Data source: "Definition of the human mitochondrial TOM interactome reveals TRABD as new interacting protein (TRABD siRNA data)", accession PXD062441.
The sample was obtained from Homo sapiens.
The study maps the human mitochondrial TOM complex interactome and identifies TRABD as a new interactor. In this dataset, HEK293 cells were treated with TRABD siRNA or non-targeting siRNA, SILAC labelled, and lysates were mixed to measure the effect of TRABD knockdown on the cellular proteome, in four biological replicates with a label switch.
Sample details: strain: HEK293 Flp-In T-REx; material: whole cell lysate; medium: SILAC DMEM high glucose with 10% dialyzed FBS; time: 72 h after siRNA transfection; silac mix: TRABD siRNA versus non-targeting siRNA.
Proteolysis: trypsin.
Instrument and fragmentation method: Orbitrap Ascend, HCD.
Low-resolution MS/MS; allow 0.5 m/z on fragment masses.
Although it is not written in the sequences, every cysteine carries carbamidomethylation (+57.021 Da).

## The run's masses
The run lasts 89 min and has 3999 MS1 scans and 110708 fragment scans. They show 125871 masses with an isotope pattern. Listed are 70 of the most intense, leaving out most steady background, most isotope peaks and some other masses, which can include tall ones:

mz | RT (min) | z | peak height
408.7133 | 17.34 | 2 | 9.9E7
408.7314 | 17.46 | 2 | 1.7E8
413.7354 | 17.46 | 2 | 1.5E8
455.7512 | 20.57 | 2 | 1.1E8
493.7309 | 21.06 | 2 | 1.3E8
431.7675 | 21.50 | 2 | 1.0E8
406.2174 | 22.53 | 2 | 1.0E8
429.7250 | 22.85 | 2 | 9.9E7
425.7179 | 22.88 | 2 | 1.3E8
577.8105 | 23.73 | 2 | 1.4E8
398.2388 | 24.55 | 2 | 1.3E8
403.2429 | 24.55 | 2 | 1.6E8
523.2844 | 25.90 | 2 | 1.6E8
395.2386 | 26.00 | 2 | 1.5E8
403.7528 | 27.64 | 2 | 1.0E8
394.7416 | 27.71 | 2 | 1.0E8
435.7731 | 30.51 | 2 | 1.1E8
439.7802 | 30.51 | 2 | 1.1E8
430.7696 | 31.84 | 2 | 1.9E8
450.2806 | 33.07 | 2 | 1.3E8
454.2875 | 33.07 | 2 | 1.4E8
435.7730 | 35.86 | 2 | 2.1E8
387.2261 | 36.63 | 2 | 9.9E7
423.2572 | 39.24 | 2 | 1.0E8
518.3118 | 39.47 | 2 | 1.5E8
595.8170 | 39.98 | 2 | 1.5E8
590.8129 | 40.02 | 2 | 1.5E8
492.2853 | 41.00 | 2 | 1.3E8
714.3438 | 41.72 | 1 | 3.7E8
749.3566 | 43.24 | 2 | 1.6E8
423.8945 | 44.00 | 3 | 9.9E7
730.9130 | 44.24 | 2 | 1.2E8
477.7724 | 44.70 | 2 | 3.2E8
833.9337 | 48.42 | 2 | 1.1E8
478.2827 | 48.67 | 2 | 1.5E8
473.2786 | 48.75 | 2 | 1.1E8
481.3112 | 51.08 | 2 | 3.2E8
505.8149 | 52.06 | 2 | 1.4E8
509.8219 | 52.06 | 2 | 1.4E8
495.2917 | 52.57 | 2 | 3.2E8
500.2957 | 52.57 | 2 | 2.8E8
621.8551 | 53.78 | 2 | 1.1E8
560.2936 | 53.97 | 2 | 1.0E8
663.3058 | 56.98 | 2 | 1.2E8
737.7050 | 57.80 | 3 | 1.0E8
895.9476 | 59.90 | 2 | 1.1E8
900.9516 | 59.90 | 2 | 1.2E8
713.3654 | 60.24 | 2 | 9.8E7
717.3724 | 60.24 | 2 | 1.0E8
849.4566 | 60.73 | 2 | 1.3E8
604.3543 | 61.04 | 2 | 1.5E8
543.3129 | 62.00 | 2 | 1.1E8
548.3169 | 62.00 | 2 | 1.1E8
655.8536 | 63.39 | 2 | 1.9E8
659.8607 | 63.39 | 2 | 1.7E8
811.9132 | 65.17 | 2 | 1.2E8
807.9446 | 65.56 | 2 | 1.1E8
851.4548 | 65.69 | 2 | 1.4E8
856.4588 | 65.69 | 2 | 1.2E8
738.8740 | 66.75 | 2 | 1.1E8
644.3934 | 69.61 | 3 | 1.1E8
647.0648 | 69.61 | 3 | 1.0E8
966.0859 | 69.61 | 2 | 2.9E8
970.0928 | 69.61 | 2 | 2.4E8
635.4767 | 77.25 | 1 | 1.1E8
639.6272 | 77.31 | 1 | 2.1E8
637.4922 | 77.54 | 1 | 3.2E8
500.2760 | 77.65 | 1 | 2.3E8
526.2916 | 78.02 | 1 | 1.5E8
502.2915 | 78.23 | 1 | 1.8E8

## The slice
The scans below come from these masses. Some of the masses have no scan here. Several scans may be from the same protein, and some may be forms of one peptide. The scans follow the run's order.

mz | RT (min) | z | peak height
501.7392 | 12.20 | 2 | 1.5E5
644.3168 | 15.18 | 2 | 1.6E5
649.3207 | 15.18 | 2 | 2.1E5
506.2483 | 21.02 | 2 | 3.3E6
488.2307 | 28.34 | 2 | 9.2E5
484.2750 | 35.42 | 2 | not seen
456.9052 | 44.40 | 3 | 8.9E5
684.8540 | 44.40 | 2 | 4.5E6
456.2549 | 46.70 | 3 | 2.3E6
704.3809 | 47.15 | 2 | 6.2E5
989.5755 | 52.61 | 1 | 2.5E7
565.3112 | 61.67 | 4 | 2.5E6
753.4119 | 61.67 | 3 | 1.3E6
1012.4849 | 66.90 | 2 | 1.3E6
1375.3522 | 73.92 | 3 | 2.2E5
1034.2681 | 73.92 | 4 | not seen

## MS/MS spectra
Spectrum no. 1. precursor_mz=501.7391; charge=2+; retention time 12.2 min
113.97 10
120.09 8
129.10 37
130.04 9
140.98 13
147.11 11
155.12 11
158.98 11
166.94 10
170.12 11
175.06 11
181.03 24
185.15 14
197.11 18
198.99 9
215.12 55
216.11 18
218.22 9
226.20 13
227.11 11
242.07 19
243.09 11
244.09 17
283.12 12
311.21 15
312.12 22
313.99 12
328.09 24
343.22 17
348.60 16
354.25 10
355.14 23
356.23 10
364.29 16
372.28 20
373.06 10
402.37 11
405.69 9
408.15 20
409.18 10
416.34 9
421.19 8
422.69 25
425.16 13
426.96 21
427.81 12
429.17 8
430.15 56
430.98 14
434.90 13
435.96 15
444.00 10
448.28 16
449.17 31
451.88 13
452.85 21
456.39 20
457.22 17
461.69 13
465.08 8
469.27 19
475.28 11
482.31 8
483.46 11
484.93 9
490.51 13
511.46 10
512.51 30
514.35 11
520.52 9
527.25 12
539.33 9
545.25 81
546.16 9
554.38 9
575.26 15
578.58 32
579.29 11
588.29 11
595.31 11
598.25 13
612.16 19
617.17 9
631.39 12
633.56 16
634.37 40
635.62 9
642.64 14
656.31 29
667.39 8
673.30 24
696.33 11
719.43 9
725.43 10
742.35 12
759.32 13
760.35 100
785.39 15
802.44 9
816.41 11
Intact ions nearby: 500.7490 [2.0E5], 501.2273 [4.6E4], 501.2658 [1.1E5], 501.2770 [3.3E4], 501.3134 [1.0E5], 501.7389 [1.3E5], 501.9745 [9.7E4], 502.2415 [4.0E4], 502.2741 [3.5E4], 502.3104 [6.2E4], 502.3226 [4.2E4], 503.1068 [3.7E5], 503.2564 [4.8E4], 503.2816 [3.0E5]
Fragment matches:
185.15	y1
215.12	a2
242.07	y2
243.09	b2
312.12	b3-H2O
343.22	y3
430.15	y4
430.98	y4 13C
545.25	y5
546.16	y5 13C
673.30	y6
760.35	y7
Proposed peptides:
1. ELSQDSTGR[+10.0083] - firm
Protein: Spermine synthase (SMS, P52788)

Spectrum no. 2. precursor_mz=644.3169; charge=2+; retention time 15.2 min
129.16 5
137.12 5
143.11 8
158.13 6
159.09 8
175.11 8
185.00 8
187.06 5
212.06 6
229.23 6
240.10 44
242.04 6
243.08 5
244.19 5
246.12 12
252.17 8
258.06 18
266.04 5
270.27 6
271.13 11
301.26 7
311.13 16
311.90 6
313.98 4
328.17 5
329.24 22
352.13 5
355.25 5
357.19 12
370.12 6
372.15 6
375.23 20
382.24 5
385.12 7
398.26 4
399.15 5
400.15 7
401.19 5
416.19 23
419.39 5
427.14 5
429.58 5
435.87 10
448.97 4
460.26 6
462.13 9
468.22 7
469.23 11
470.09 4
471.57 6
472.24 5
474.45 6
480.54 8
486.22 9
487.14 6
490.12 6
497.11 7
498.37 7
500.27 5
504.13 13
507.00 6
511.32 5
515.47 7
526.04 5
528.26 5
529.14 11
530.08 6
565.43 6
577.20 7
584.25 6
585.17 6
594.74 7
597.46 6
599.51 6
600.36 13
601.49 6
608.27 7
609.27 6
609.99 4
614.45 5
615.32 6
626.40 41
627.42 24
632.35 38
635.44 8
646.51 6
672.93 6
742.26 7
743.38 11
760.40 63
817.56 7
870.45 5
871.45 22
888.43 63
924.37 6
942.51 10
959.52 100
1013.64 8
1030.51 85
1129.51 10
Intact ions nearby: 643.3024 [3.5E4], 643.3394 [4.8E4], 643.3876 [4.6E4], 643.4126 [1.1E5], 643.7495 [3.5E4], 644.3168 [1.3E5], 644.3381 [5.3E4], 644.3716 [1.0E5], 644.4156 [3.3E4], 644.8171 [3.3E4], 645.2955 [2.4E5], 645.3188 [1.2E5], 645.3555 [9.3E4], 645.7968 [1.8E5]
Fragment matches:
158.13	y1-NH3
159.09	b2
175.11	y1
229.23	y2-NH3
240.10	b3-H2O
246.12	y2
258.06	b3
301.26	a4
311.13	b4-H2O
329.24	b4
357.19	y3-H2O
375.23	y3
382.24	b5-H2O
400.15	b5
435.87	y7-H2O^2+
486.22	y4-H2O
500.27	a6
504.13	y4
511.32	b6-NH3
528.26	b6
615.32	y5-NH3
632.35	y5
635.44	p-H2O^2+
743.38	y6-NH3
760.40	y6
870.45	y7-H2O
871.45	y7-NH3
888.43	y7
942.51	y8-NH3
959.52	y8
1030.51	y9
1129.51	y10
Proposed peptides:
1. ASVAAQQQEEAR - firm
Protein: E3 ubiquitin-protein ligase ZNF598 (ZNF598, Q86UK7)

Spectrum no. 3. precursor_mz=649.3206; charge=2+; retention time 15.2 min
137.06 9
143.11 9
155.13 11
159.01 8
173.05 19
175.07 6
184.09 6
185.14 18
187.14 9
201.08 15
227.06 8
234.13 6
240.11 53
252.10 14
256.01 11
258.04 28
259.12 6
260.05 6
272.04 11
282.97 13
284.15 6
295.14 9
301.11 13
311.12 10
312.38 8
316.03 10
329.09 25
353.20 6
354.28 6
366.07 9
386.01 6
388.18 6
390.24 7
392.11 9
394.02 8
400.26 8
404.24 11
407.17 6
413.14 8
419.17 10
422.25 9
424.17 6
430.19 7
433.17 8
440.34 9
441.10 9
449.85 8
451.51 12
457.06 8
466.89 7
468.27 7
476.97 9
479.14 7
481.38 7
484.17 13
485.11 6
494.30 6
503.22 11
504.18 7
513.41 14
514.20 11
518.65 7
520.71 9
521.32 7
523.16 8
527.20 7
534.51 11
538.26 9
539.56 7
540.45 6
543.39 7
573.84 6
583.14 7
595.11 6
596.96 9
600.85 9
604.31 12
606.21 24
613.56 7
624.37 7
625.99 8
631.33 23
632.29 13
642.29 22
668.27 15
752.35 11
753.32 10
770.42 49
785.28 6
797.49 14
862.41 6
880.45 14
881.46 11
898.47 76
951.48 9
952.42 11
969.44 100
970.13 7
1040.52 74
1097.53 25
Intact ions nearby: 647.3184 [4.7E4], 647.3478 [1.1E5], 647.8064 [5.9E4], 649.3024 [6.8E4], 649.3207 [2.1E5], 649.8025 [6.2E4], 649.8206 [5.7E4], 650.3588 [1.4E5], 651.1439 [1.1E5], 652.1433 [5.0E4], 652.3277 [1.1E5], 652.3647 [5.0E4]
Against scan 2, this peptide measures about 10.01 Da heavier. Recurring here: that scan's b2, b3, b4 and b5. Moved by the same mass: scan 2's y1 to 185.14, y4 to 514.20, y5 to 642.29, y6 to 770.42, y7 to 898.47.
Fragment matches:
159.01	b2
185.14	y1
240.11	b3-H2O
258.04	b3
301.11	a4
311.12	b4-H2O
329.09	b4
400.26	b5
449.85	y7^2+
514.20	y4
520.71	y9^2+
624.37	y5-H2O
642.29	y5
752.35	y6-H2O
770.42	y6
880.45	y7-H2O
898.47	y7
951.48	y8-H2O
952.42	y8-NH3
969.44	y8
1040.52	y9
Proposed peptides:
1. ASVAAQQQEEAR[+10.0083] - firm
Protein: E3 ubiquitin-protein ligase ZNF598 (ZNF598, Q86UK7)

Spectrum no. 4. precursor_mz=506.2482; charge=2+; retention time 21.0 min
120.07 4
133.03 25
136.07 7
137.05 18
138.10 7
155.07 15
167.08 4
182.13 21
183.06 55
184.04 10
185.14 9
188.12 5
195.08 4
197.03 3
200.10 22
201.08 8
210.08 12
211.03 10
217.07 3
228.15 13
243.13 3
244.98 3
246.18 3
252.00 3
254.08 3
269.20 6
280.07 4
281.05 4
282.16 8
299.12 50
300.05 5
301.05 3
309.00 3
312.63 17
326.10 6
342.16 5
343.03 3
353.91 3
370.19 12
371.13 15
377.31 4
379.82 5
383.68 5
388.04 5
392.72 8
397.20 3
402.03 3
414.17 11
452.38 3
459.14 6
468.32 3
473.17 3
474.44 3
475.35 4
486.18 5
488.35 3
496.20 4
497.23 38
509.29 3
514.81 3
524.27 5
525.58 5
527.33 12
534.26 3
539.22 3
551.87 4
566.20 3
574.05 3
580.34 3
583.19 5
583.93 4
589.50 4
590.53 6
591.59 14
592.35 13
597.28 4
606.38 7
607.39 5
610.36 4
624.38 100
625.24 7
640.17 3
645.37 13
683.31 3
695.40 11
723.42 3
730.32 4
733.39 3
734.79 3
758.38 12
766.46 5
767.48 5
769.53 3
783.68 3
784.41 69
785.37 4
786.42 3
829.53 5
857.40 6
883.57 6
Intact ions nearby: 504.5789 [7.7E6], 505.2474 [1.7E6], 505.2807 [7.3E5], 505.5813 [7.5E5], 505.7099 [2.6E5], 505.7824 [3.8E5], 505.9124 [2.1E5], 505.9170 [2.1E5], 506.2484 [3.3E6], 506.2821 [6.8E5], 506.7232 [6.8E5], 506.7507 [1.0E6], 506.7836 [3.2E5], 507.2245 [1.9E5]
Fragment matches:
185.14	y1
200.10	a2
210.08	b2-H2O
228.15	b2
282.16	y2-NH3
299.12	y2
312.63	y5^2+
370.19	b3-H2O
371.13	b3-NH3
397.20	y3-NH3
414.17	y3
497.23	p-H2O^2+
509.29	y4-H2O
527.33	y4
580.34	b5-H2O
606.38	y5-H2O
624.38	y5
625.24	y5 13C
695.40	b6-H2O
784.41	y6
785.37	y6 13C
Proposed peptides:
1. QVCPLDNR[+10.0083] - firm
Protein: E3 ubiquitin-protein ligase RBX1 (RBX1, P62877)

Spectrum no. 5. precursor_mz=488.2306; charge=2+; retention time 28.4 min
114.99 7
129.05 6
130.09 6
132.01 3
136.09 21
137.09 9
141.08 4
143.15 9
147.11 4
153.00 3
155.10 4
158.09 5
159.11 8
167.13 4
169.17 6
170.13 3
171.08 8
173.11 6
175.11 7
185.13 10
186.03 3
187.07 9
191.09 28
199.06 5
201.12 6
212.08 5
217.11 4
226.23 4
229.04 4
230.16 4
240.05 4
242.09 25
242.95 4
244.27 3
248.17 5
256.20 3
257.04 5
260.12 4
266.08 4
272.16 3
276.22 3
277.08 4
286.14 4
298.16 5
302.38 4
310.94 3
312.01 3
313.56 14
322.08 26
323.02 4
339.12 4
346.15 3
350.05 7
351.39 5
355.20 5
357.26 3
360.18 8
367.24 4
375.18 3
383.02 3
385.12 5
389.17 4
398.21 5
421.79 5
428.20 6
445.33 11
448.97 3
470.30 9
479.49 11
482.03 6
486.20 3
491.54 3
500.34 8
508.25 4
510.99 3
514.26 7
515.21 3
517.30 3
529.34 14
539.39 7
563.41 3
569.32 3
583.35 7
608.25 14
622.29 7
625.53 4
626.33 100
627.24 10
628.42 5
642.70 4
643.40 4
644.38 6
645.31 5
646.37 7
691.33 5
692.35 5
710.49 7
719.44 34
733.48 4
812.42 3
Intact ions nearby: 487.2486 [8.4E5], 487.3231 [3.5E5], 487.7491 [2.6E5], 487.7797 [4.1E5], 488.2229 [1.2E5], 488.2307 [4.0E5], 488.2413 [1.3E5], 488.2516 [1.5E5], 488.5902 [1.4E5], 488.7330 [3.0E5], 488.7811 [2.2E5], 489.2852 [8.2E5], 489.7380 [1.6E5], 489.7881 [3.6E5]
Fragment matches:
159.11	Imm-W
185.13	y1
242.09	y2
313.56	y6^2+
322.08	a2
357.26	y3
428.20	y4
479.49	p-H2O^2+
529.34	y5
608.25	y6-H2O
626.33	y6
627.24	y6 13C
812.42	y7
Proposed peptides:
1. YWPTADGR[+10.0083] - firm
Protein: Spermine synthase (SMS, P52788)

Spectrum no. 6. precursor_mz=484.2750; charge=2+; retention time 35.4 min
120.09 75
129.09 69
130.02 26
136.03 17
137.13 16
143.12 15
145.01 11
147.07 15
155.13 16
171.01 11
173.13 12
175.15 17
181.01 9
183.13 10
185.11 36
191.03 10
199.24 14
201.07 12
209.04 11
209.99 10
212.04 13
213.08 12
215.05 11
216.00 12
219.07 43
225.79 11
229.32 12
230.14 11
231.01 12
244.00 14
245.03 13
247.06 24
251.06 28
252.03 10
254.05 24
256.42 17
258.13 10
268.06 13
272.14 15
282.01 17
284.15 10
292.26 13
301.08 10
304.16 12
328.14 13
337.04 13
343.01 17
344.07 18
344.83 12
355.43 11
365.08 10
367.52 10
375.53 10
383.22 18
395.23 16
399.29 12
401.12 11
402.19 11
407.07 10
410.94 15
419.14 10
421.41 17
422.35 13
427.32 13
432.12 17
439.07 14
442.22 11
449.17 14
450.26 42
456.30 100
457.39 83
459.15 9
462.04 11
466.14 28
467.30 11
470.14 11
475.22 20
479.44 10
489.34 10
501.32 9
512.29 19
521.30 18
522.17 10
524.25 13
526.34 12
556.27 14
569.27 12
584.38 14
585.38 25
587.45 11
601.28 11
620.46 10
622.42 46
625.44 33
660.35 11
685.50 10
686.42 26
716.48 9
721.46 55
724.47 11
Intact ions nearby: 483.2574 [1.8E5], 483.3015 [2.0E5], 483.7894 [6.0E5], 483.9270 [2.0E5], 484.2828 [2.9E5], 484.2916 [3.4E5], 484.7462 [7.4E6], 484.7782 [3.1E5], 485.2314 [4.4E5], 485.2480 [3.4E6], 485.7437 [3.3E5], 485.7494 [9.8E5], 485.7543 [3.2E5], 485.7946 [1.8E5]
Fragment matches:
143.12	b2
185.11	y1
383.22	y3
456.30	b5
512.29	y4
585.38	b6
686.42	b7
Proposed peptides:
1. AAVLTETPR[+10.0083] - tentative
Protein: Ubiquitin carboxyl-terminal hydrolase 38 (USP38, Q8NB14), if the peptide is right

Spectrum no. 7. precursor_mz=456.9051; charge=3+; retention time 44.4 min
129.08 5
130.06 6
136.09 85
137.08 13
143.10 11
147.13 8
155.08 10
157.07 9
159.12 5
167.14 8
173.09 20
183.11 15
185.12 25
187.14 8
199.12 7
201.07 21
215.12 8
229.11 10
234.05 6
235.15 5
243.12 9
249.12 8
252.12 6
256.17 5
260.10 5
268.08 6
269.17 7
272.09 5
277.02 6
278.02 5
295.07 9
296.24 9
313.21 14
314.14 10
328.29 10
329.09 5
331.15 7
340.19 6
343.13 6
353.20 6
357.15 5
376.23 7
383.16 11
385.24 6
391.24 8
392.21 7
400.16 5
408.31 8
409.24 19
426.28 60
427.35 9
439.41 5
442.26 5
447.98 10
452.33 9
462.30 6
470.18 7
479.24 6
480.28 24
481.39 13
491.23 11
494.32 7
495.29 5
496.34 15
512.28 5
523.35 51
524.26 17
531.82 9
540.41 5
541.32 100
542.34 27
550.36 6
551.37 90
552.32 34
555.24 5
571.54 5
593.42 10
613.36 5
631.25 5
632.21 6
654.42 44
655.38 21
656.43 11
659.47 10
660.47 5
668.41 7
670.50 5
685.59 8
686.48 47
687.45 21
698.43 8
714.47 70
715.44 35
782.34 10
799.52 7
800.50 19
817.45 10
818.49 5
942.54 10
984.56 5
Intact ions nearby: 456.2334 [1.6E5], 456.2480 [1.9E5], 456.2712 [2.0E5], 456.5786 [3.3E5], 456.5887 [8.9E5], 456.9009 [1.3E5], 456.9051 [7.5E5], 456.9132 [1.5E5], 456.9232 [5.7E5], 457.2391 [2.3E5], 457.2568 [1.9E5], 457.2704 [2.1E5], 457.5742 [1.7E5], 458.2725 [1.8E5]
Fragment matches:
143.10	b2
155.08	y1
256.17	b3
269.17	y2
383.16	y3
385.24	b4
496.34	y4
800.50	y7
984.56	y9
Proposed peptides:
1. AALEALGSCLNNK[+8.0142] - good
Protein: Serine hydroxymethyltransferase, mitochondrial (SHMT2, P34897)

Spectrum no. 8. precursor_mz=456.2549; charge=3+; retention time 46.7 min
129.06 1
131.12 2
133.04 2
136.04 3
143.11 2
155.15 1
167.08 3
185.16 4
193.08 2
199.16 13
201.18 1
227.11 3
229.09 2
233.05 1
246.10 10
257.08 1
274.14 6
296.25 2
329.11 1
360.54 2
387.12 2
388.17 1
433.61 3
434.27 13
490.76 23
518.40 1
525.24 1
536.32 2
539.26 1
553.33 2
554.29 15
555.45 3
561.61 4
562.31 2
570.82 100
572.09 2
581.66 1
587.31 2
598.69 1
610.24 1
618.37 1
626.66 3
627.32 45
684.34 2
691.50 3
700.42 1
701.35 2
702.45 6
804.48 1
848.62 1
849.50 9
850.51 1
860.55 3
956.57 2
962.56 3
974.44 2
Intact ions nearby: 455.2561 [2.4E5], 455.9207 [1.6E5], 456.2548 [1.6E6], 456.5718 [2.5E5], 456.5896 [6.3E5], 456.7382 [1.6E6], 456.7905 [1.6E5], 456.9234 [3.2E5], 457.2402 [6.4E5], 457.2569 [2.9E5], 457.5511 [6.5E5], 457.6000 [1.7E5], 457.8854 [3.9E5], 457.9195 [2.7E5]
Fragment matches:
167.08	y1-H2O
185.16	y1
199.16	a2
227.11	b2
434.27	y7^2+
490.76	y8^2+
554.29	y5
555.45	y5 13C
570.82	y9^2+
627.32	y10^2+
702.45	y6-H2O
849.50	y7-H2O
850.51	y7-H2O 13C
962.56	y8-H2O
Proposed peptides:
1. ILCLFR[+10.0083]PQSGR[+10.0083] - firm
Protein: 5-hydroxymethyl-dUMP N-hydrolase (DNPH1, O43598)

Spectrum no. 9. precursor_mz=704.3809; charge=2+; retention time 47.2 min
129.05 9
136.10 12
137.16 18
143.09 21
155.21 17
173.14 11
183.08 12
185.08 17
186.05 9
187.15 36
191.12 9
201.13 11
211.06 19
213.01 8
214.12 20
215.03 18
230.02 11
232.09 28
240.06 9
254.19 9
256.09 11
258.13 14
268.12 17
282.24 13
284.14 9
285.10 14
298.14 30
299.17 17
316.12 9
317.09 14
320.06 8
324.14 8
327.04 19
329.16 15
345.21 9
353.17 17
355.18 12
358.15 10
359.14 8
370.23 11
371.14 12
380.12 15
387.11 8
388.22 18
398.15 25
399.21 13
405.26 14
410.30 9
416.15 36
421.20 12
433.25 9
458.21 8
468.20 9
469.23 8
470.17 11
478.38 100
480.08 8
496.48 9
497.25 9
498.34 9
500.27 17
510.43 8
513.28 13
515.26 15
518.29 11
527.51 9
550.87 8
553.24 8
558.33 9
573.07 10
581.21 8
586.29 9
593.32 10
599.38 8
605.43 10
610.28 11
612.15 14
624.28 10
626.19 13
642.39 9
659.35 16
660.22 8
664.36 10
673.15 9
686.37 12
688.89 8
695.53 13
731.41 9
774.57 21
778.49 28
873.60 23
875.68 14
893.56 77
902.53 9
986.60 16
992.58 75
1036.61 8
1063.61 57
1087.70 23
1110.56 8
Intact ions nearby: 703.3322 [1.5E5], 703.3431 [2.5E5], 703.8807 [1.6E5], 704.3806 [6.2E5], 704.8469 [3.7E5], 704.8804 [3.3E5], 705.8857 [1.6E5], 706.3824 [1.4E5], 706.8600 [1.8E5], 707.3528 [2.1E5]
Fragment matches:
137.16	y1-H2O
155.21	y1
214.12	b3-H2O
232.09	b3
268.12	y2
345.21	b4
388.22	a5
398.15	b5-H2O
416.15	b5
478.38	y4
515.26	b6
593.32	y5
664.36	y6
695.53	p-H2O^2+
778.49	y7
893.56	y8
992.58	y9
1063.61	y10
Proposed peptides:
1. SGSLAVDNADPILK[+8.0142] - firm
Protein: Glycogen debranching enzyme (AGL, P35573)

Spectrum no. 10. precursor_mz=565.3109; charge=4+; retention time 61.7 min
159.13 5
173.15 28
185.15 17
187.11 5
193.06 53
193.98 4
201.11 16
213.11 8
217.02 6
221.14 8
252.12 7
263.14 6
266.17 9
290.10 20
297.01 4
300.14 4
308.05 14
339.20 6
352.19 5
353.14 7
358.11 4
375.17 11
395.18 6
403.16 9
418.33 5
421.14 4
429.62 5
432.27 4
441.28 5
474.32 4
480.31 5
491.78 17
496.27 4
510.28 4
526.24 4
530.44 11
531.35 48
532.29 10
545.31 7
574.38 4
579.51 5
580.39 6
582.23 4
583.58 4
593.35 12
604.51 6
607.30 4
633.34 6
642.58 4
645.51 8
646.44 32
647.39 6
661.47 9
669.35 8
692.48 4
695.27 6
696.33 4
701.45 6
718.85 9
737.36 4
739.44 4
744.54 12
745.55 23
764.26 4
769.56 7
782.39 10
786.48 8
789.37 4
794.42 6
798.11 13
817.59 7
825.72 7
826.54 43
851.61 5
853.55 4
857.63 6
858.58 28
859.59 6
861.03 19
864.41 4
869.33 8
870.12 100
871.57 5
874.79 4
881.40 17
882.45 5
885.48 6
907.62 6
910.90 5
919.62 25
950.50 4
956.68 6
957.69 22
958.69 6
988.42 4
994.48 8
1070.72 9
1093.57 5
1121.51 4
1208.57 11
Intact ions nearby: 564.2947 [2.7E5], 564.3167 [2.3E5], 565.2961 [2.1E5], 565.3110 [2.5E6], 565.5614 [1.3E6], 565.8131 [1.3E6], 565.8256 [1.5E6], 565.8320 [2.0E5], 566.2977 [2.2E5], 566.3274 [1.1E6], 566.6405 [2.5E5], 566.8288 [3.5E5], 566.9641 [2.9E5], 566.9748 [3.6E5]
Fragment matches:
193.06	a2
221.14	b2
252.12	y2
266.17	y4^2+
290.10	b3-H2O
308.05	b3
418.33	y3
421.14	b4
531.35	y4
532.29	y4 13C
604.51	y10^2+
607.30	b6
646.44	y5
647.39	y5 13C
661.47	y11^2+
718.85	y12^2+
745.55	y6
769.56	y13^2+
798.11	y14^2+ or b16-H2O^2+
826.54	y15^2+
858.58	y7
859.59	y7 13C
861.03	y16-H2O^2+
870.12	y16^2+
919.62	y17^2+
957.69	y8
958.69	y8 13C
1070.72	y9
Proposed peptides:
1. GYSLVSGGTDNHLVLVDLR[+10.0083]PK[+8.0142] - firm
Protein: Serine hydroxymethyltransferase, mitochondrial (SHMT2, P34897)

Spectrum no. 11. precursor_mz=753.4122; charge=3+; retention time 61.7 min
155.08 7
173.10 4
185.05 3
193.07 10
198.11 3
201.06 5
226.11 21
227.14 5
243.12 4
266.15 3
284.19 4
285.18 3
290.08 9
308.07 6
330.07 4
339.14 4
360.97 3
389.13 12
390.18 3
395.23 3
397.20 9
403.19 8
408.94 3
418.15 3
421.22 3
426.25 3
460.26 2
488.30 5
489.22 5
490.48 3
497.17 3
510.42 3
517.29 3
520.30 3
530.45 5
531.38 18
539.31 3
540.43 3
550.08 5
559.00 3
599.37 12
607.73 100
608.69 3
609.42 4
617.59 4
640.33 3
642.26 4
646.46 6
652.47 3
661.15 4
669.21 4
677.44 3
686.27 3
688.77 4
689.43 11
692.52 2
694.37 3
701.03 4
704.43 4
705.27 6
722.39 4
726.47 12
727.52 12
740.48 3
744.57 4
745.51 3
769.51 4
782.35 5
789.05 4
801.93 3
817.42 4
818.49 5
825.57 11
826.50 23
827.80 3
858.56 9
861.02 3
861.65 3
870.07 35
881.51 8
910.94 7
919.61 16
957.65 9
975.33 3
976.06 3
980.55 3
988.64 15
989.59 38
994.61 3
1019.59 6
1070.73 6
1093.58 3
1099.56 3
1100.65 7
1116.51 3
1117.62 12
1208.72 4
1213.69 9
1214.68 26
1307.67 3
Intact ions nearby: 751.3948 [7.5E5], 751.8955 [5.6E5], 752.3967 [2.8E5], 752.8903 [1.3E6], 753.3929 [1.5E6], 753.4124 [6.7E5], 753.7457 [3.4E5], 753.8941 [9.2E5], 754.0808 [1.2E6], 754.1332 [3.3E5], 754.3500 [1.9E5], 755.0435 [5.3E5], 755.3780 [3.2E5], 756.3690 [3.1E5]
Same neutral mass as scan 10, at another charge and at about the same time. The peaks in common include that scan's y5, y7, y8, y9, y13^2+, y15^2+, y16^2+ and y17^2+.
Fragment matches:
155.08	y1
193.07	a2
290.08	b3-H2O
308.07	b3
403.19	b4-H2O
421.22	b4
520.30	b5
531.38	y4
607.73	y17-H2O^3+ or y17-NH3^3+
646.46	y5
769.51	y13^2+
826.50	y15^2+
858.56	y7
870.07	y16^2+
919.61	y17^2+
957.65	y8
976.06	y18^2+
1019.59	y19^2+
1070.73	y9
Proposed peptides:
1. GYSLVSGGTDNHLVLVDLR[+10.0083]PK[+8.0142] - firm
Protein: Serine hydroxymethyltransferase, mitochondrial (SHMT2, P34897)

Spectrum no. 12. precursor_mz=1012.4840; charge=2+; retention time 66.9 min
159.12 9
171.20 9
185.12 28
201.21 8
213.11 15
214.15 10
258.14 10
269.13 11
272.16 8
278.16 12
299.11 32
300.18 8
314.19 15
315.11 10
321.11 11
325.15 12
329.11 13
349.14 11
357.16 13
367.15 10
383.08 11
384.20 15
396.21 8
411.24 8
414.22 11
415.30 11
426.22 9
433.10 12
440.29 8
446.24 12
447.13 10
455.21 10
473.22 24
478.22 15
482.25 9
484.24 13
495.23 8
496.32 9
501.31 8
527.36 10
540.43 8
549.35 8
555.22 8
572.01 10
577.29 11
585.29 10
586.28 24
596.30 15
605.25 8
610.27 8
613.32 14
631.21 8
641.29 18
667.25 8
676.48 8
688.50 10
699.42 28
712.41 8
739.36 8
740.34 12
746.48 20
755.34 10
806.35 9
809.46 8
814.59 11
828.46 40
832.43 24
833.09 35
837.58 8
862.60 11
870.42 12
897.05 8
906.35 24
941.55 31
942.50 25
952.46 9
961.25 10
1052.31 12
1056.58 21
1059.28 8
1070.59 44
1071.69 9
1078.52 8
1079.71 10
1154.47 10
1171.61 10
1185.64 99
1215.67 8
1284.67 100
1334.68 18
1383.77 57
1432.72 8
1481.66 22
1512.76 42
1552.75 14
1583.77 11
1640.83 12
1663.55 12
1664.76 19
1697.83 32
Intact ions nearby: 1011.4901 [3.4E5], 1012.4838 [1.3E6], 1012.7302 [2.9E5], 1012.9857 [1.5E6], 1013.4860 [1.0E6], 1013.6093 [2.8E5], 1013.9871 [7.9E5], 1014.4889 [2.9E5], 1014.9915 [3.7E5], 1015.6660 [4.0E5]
Fragment matches:
185.12	y1
299.11	a2
384.20	b3
455.21	y3-H2O
473.22	y3
484.24	a5
586.28	y4
613.32	a6
641.29	b6
699.42	y5
712.41	a7
740.34	b7
828.46	y6
941.55	y7
1070.59	y8
1071.69	y8 13C
1185.64	y9
1284.67	y10
1383.77	y11
1512.76	y12
1583.77	y13
1640.83	y14
1697.83	y15
Proposed peptides:
1. YYGGAEVVDEIELLCQR[+10.0083] - firm
Protein: Serine hydroxymethyltransferase, mitochondrial (SHMT2, P34897)

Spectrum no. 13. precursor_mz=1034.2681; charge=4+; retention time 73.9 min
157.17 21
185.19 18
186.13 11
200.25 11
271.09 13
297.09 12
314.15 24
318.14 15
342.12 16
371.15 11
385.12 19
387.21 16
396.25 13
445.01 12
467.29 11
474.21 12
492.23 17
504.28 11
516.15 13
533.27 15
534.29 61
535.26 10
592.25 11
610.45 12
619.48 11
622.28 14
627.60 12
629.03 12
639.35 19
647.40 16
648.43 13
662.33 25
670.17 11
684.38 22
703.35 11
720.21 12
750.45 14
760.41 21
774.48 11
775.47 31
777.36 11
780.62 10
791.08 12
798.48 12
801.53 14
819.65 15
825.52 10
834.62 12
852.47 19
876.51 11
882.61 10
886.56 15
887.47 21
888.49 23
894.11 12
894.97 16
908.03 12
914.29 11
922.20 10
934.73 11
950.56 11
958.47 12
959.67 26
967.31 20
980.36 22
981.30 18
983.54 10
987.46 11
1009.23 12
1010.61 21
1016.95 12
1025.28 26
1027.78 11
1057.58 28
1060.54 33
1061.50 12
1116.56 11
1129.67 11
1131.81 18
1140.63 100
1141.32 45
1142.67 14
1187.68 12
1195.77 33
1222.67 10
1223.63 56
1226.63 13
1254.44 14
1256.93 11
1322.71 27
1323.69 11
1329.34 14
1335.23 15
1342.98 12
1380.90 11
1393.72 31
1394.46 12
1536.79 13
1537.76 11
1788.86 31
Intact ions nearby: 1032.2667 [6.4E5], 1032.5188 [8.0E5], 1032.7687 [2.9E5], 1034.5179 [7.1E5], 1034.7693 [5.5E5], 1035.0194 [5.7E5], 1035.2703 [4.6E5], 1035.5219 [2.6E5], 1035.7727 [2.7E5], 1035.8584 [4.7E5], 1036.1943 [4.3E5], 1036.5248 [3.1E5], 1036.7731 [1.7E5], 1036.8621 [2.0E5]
Fragment matches:
157.17	a2
185.19	y1 or b2
314.15	b3
385.12	b4
504.28	a5
534.29	y4
535.26	y4 13C
647.40	b6
662.33	y5
760.41	b7
775.47	y6
888.49	y7
894.97	y16^2+
959.67	y8
1010.61	y19^2+
1060.54	y9
1061.50	y9 13C
1140.63	y21^2+
1195.77	y22-H2O^2+ or y33-H2O^3+
1223.63	y10
1254.44	y23^2+
1322.71	y11
1323.69	y11 13C
1393.72	y12
1788.86	y16
Proposed peptides:
1. ALEAFDLDPAQWGVNVQPYSGSPANLAVYTALLQPHDR[+10.0083] - firm
Protein: Serine hydroxymethyltransferase, mitochondrial (SHMT2, P34897)

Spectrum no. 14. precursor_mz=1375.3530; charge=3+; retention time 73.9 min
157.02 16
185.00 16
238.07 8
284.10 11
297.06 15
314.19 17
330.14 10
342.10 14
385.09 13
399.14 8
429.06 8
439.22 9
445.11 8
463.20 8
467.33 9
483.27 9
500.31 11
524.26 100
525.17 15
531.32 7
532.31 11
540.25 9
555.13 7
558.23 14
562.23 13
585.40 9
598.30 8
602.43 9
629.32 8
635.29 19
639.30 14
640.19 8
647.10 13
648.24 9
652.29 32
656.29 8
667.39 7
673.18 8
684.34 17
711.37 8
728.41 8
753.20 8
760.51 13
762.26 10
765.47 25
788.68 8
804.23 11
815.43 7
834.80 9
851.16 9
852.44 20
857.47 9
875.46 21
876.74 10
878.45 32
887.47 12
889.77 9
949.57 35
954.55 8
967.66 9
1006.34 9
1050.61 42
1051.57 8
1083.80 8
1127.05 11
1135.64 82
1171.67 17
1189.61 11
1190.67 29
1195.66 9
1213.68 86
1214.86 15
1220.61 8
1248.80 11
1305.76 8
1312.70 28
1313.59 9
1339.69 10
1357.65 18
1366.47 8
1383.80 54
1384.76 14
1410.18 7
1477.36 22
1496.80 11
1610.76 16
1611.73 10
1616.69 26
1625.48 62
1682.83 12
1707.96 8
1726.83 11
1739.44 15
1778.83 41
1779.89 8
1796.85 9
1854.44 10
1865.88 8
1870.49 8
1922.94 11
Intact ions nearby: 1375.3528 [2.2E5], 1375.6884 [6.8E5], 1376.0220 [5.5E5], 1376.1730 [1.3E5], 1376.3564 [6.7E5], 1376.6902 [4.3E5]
Relative to scan 13, this peptide measures about 10.01 Da lighter. Recurring here: that scan's b3, b4 and b7. Shifted by that mass: that scan's y4 to 524.26, y5 to 652.29, y6 to 765.47, y7 to 878.45, y8 to 949.57.
Fragment matches:
185.00	b2
314.19	b3
385.09	b4
524.26	y4
525.17	y4 13C
532.31	b5
629.32	b6-H2O
635.29	y5-NH3
652.29	y5
760.51	b7
765.47	y6
857.47	b8-H2O
875.46	b8
878.45	y7
949.57	y8
954.55	b9-H2O
1050.61	y9
1051.57	y9 13C
1135.64	y21^2+
1171.67	b11
1190.67	y22-H2O^2+
1195.66	y10-H2O
1213.68	y10
1214.86	y10 13C
1248.80	b24-H2O^2+
1305.76	b25-H2O^2+
1312.70	y11
1313.59	y11 13C
1339.69	b12-H2O
1357.65	b12
1383.80	y12
1384.76	y12 13C
1477.36	y27^2+
1496.80	y13
1610.76	b15-NH3 or y14
1625.48	y30^2+
1682.83	y31^2+
1726.83	b16
1739.44	y32^2+
1778.83	y16
1779.89	y16 13C
1796.85	y33^2+
1865.88	y17
1870.49	y34^2+
1922.94	y18
Proposed peptides:
1. ALEAFDLDPAQWGVNVQPYSGSPANLAVYTALLQPHDR - firm
Protein: Serine hydroxymethyltransferase, mitochondrial (SHMT2, P34897)

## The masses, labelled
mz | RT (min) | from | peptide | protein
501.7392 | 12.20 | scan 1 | ELSQDSTGR[+10.0083] | SMS
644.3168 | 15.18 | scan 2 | ASVAAQQQEEAR | ZNF598
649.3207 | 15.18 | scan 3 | ASVAAQQQEEAR[+10.0083] | ZNF598
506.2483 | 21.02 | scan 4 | QVCPLDNR[+10.0083] | RBX1
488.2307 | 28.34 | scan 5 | YWPTADGR[+10.0083] | SMS
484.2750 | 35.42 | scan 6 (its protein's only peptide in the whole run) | AAVLTETPR[+10.0083] (only a guess) | USP38, if the peptide is right (rests on one peptide)
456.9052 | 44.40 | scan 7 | AALEALGSCLNNK[+8.0142] | SHMT2
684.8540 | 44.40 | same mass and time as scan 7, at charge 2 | AALEALGSCLNNK[+8.0142] | SHMT2
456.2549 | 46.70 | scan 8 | ILCLFR[+10.0083]PQSGR[+10.0083] | DNPH1
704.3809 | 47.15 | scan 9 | SGSLAVDNADPILK[+8.0142] | AGL
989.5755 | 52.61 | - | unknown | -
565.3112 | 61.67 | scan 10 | GYSLVSGGTDNHLVLVDLR[+10.0083]PK[+8.0142] | SHMT2
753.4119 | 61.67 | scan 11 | GYSLVSGGTDNHLVLVDLR[+10.0083]PK[+8.0142] | SHMT2
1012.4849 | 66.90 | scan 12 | YYGGAEVVDEIELLCQR[+10.0083] | SHMT2
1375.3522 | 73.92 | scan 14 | ALEAFDLDPAQWGVNVQPYSGSPANLAVYTALLQPHDR | SHMT2
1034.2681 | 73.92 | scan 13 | ALEAFDLDPAQWGVNVQPYSGSPANLAVYTALLQPHDR[+10.0083] | SHMT2

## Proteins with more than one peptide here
- Scans 1 and 5: 2 peptides of Spermine synthase (SMS, P52788). These scans cover residues 99-107 and 123-130 of its 366 residues.
- Scans 7, 10, 11, 12, 13 and 14: 4 peptides of Serine hydroxymethyltransferase, mitochondrial (SHMT2, P34897). These scans cover residues 83-95, 105-121, 123-160 and 369-389 of its 504 residues.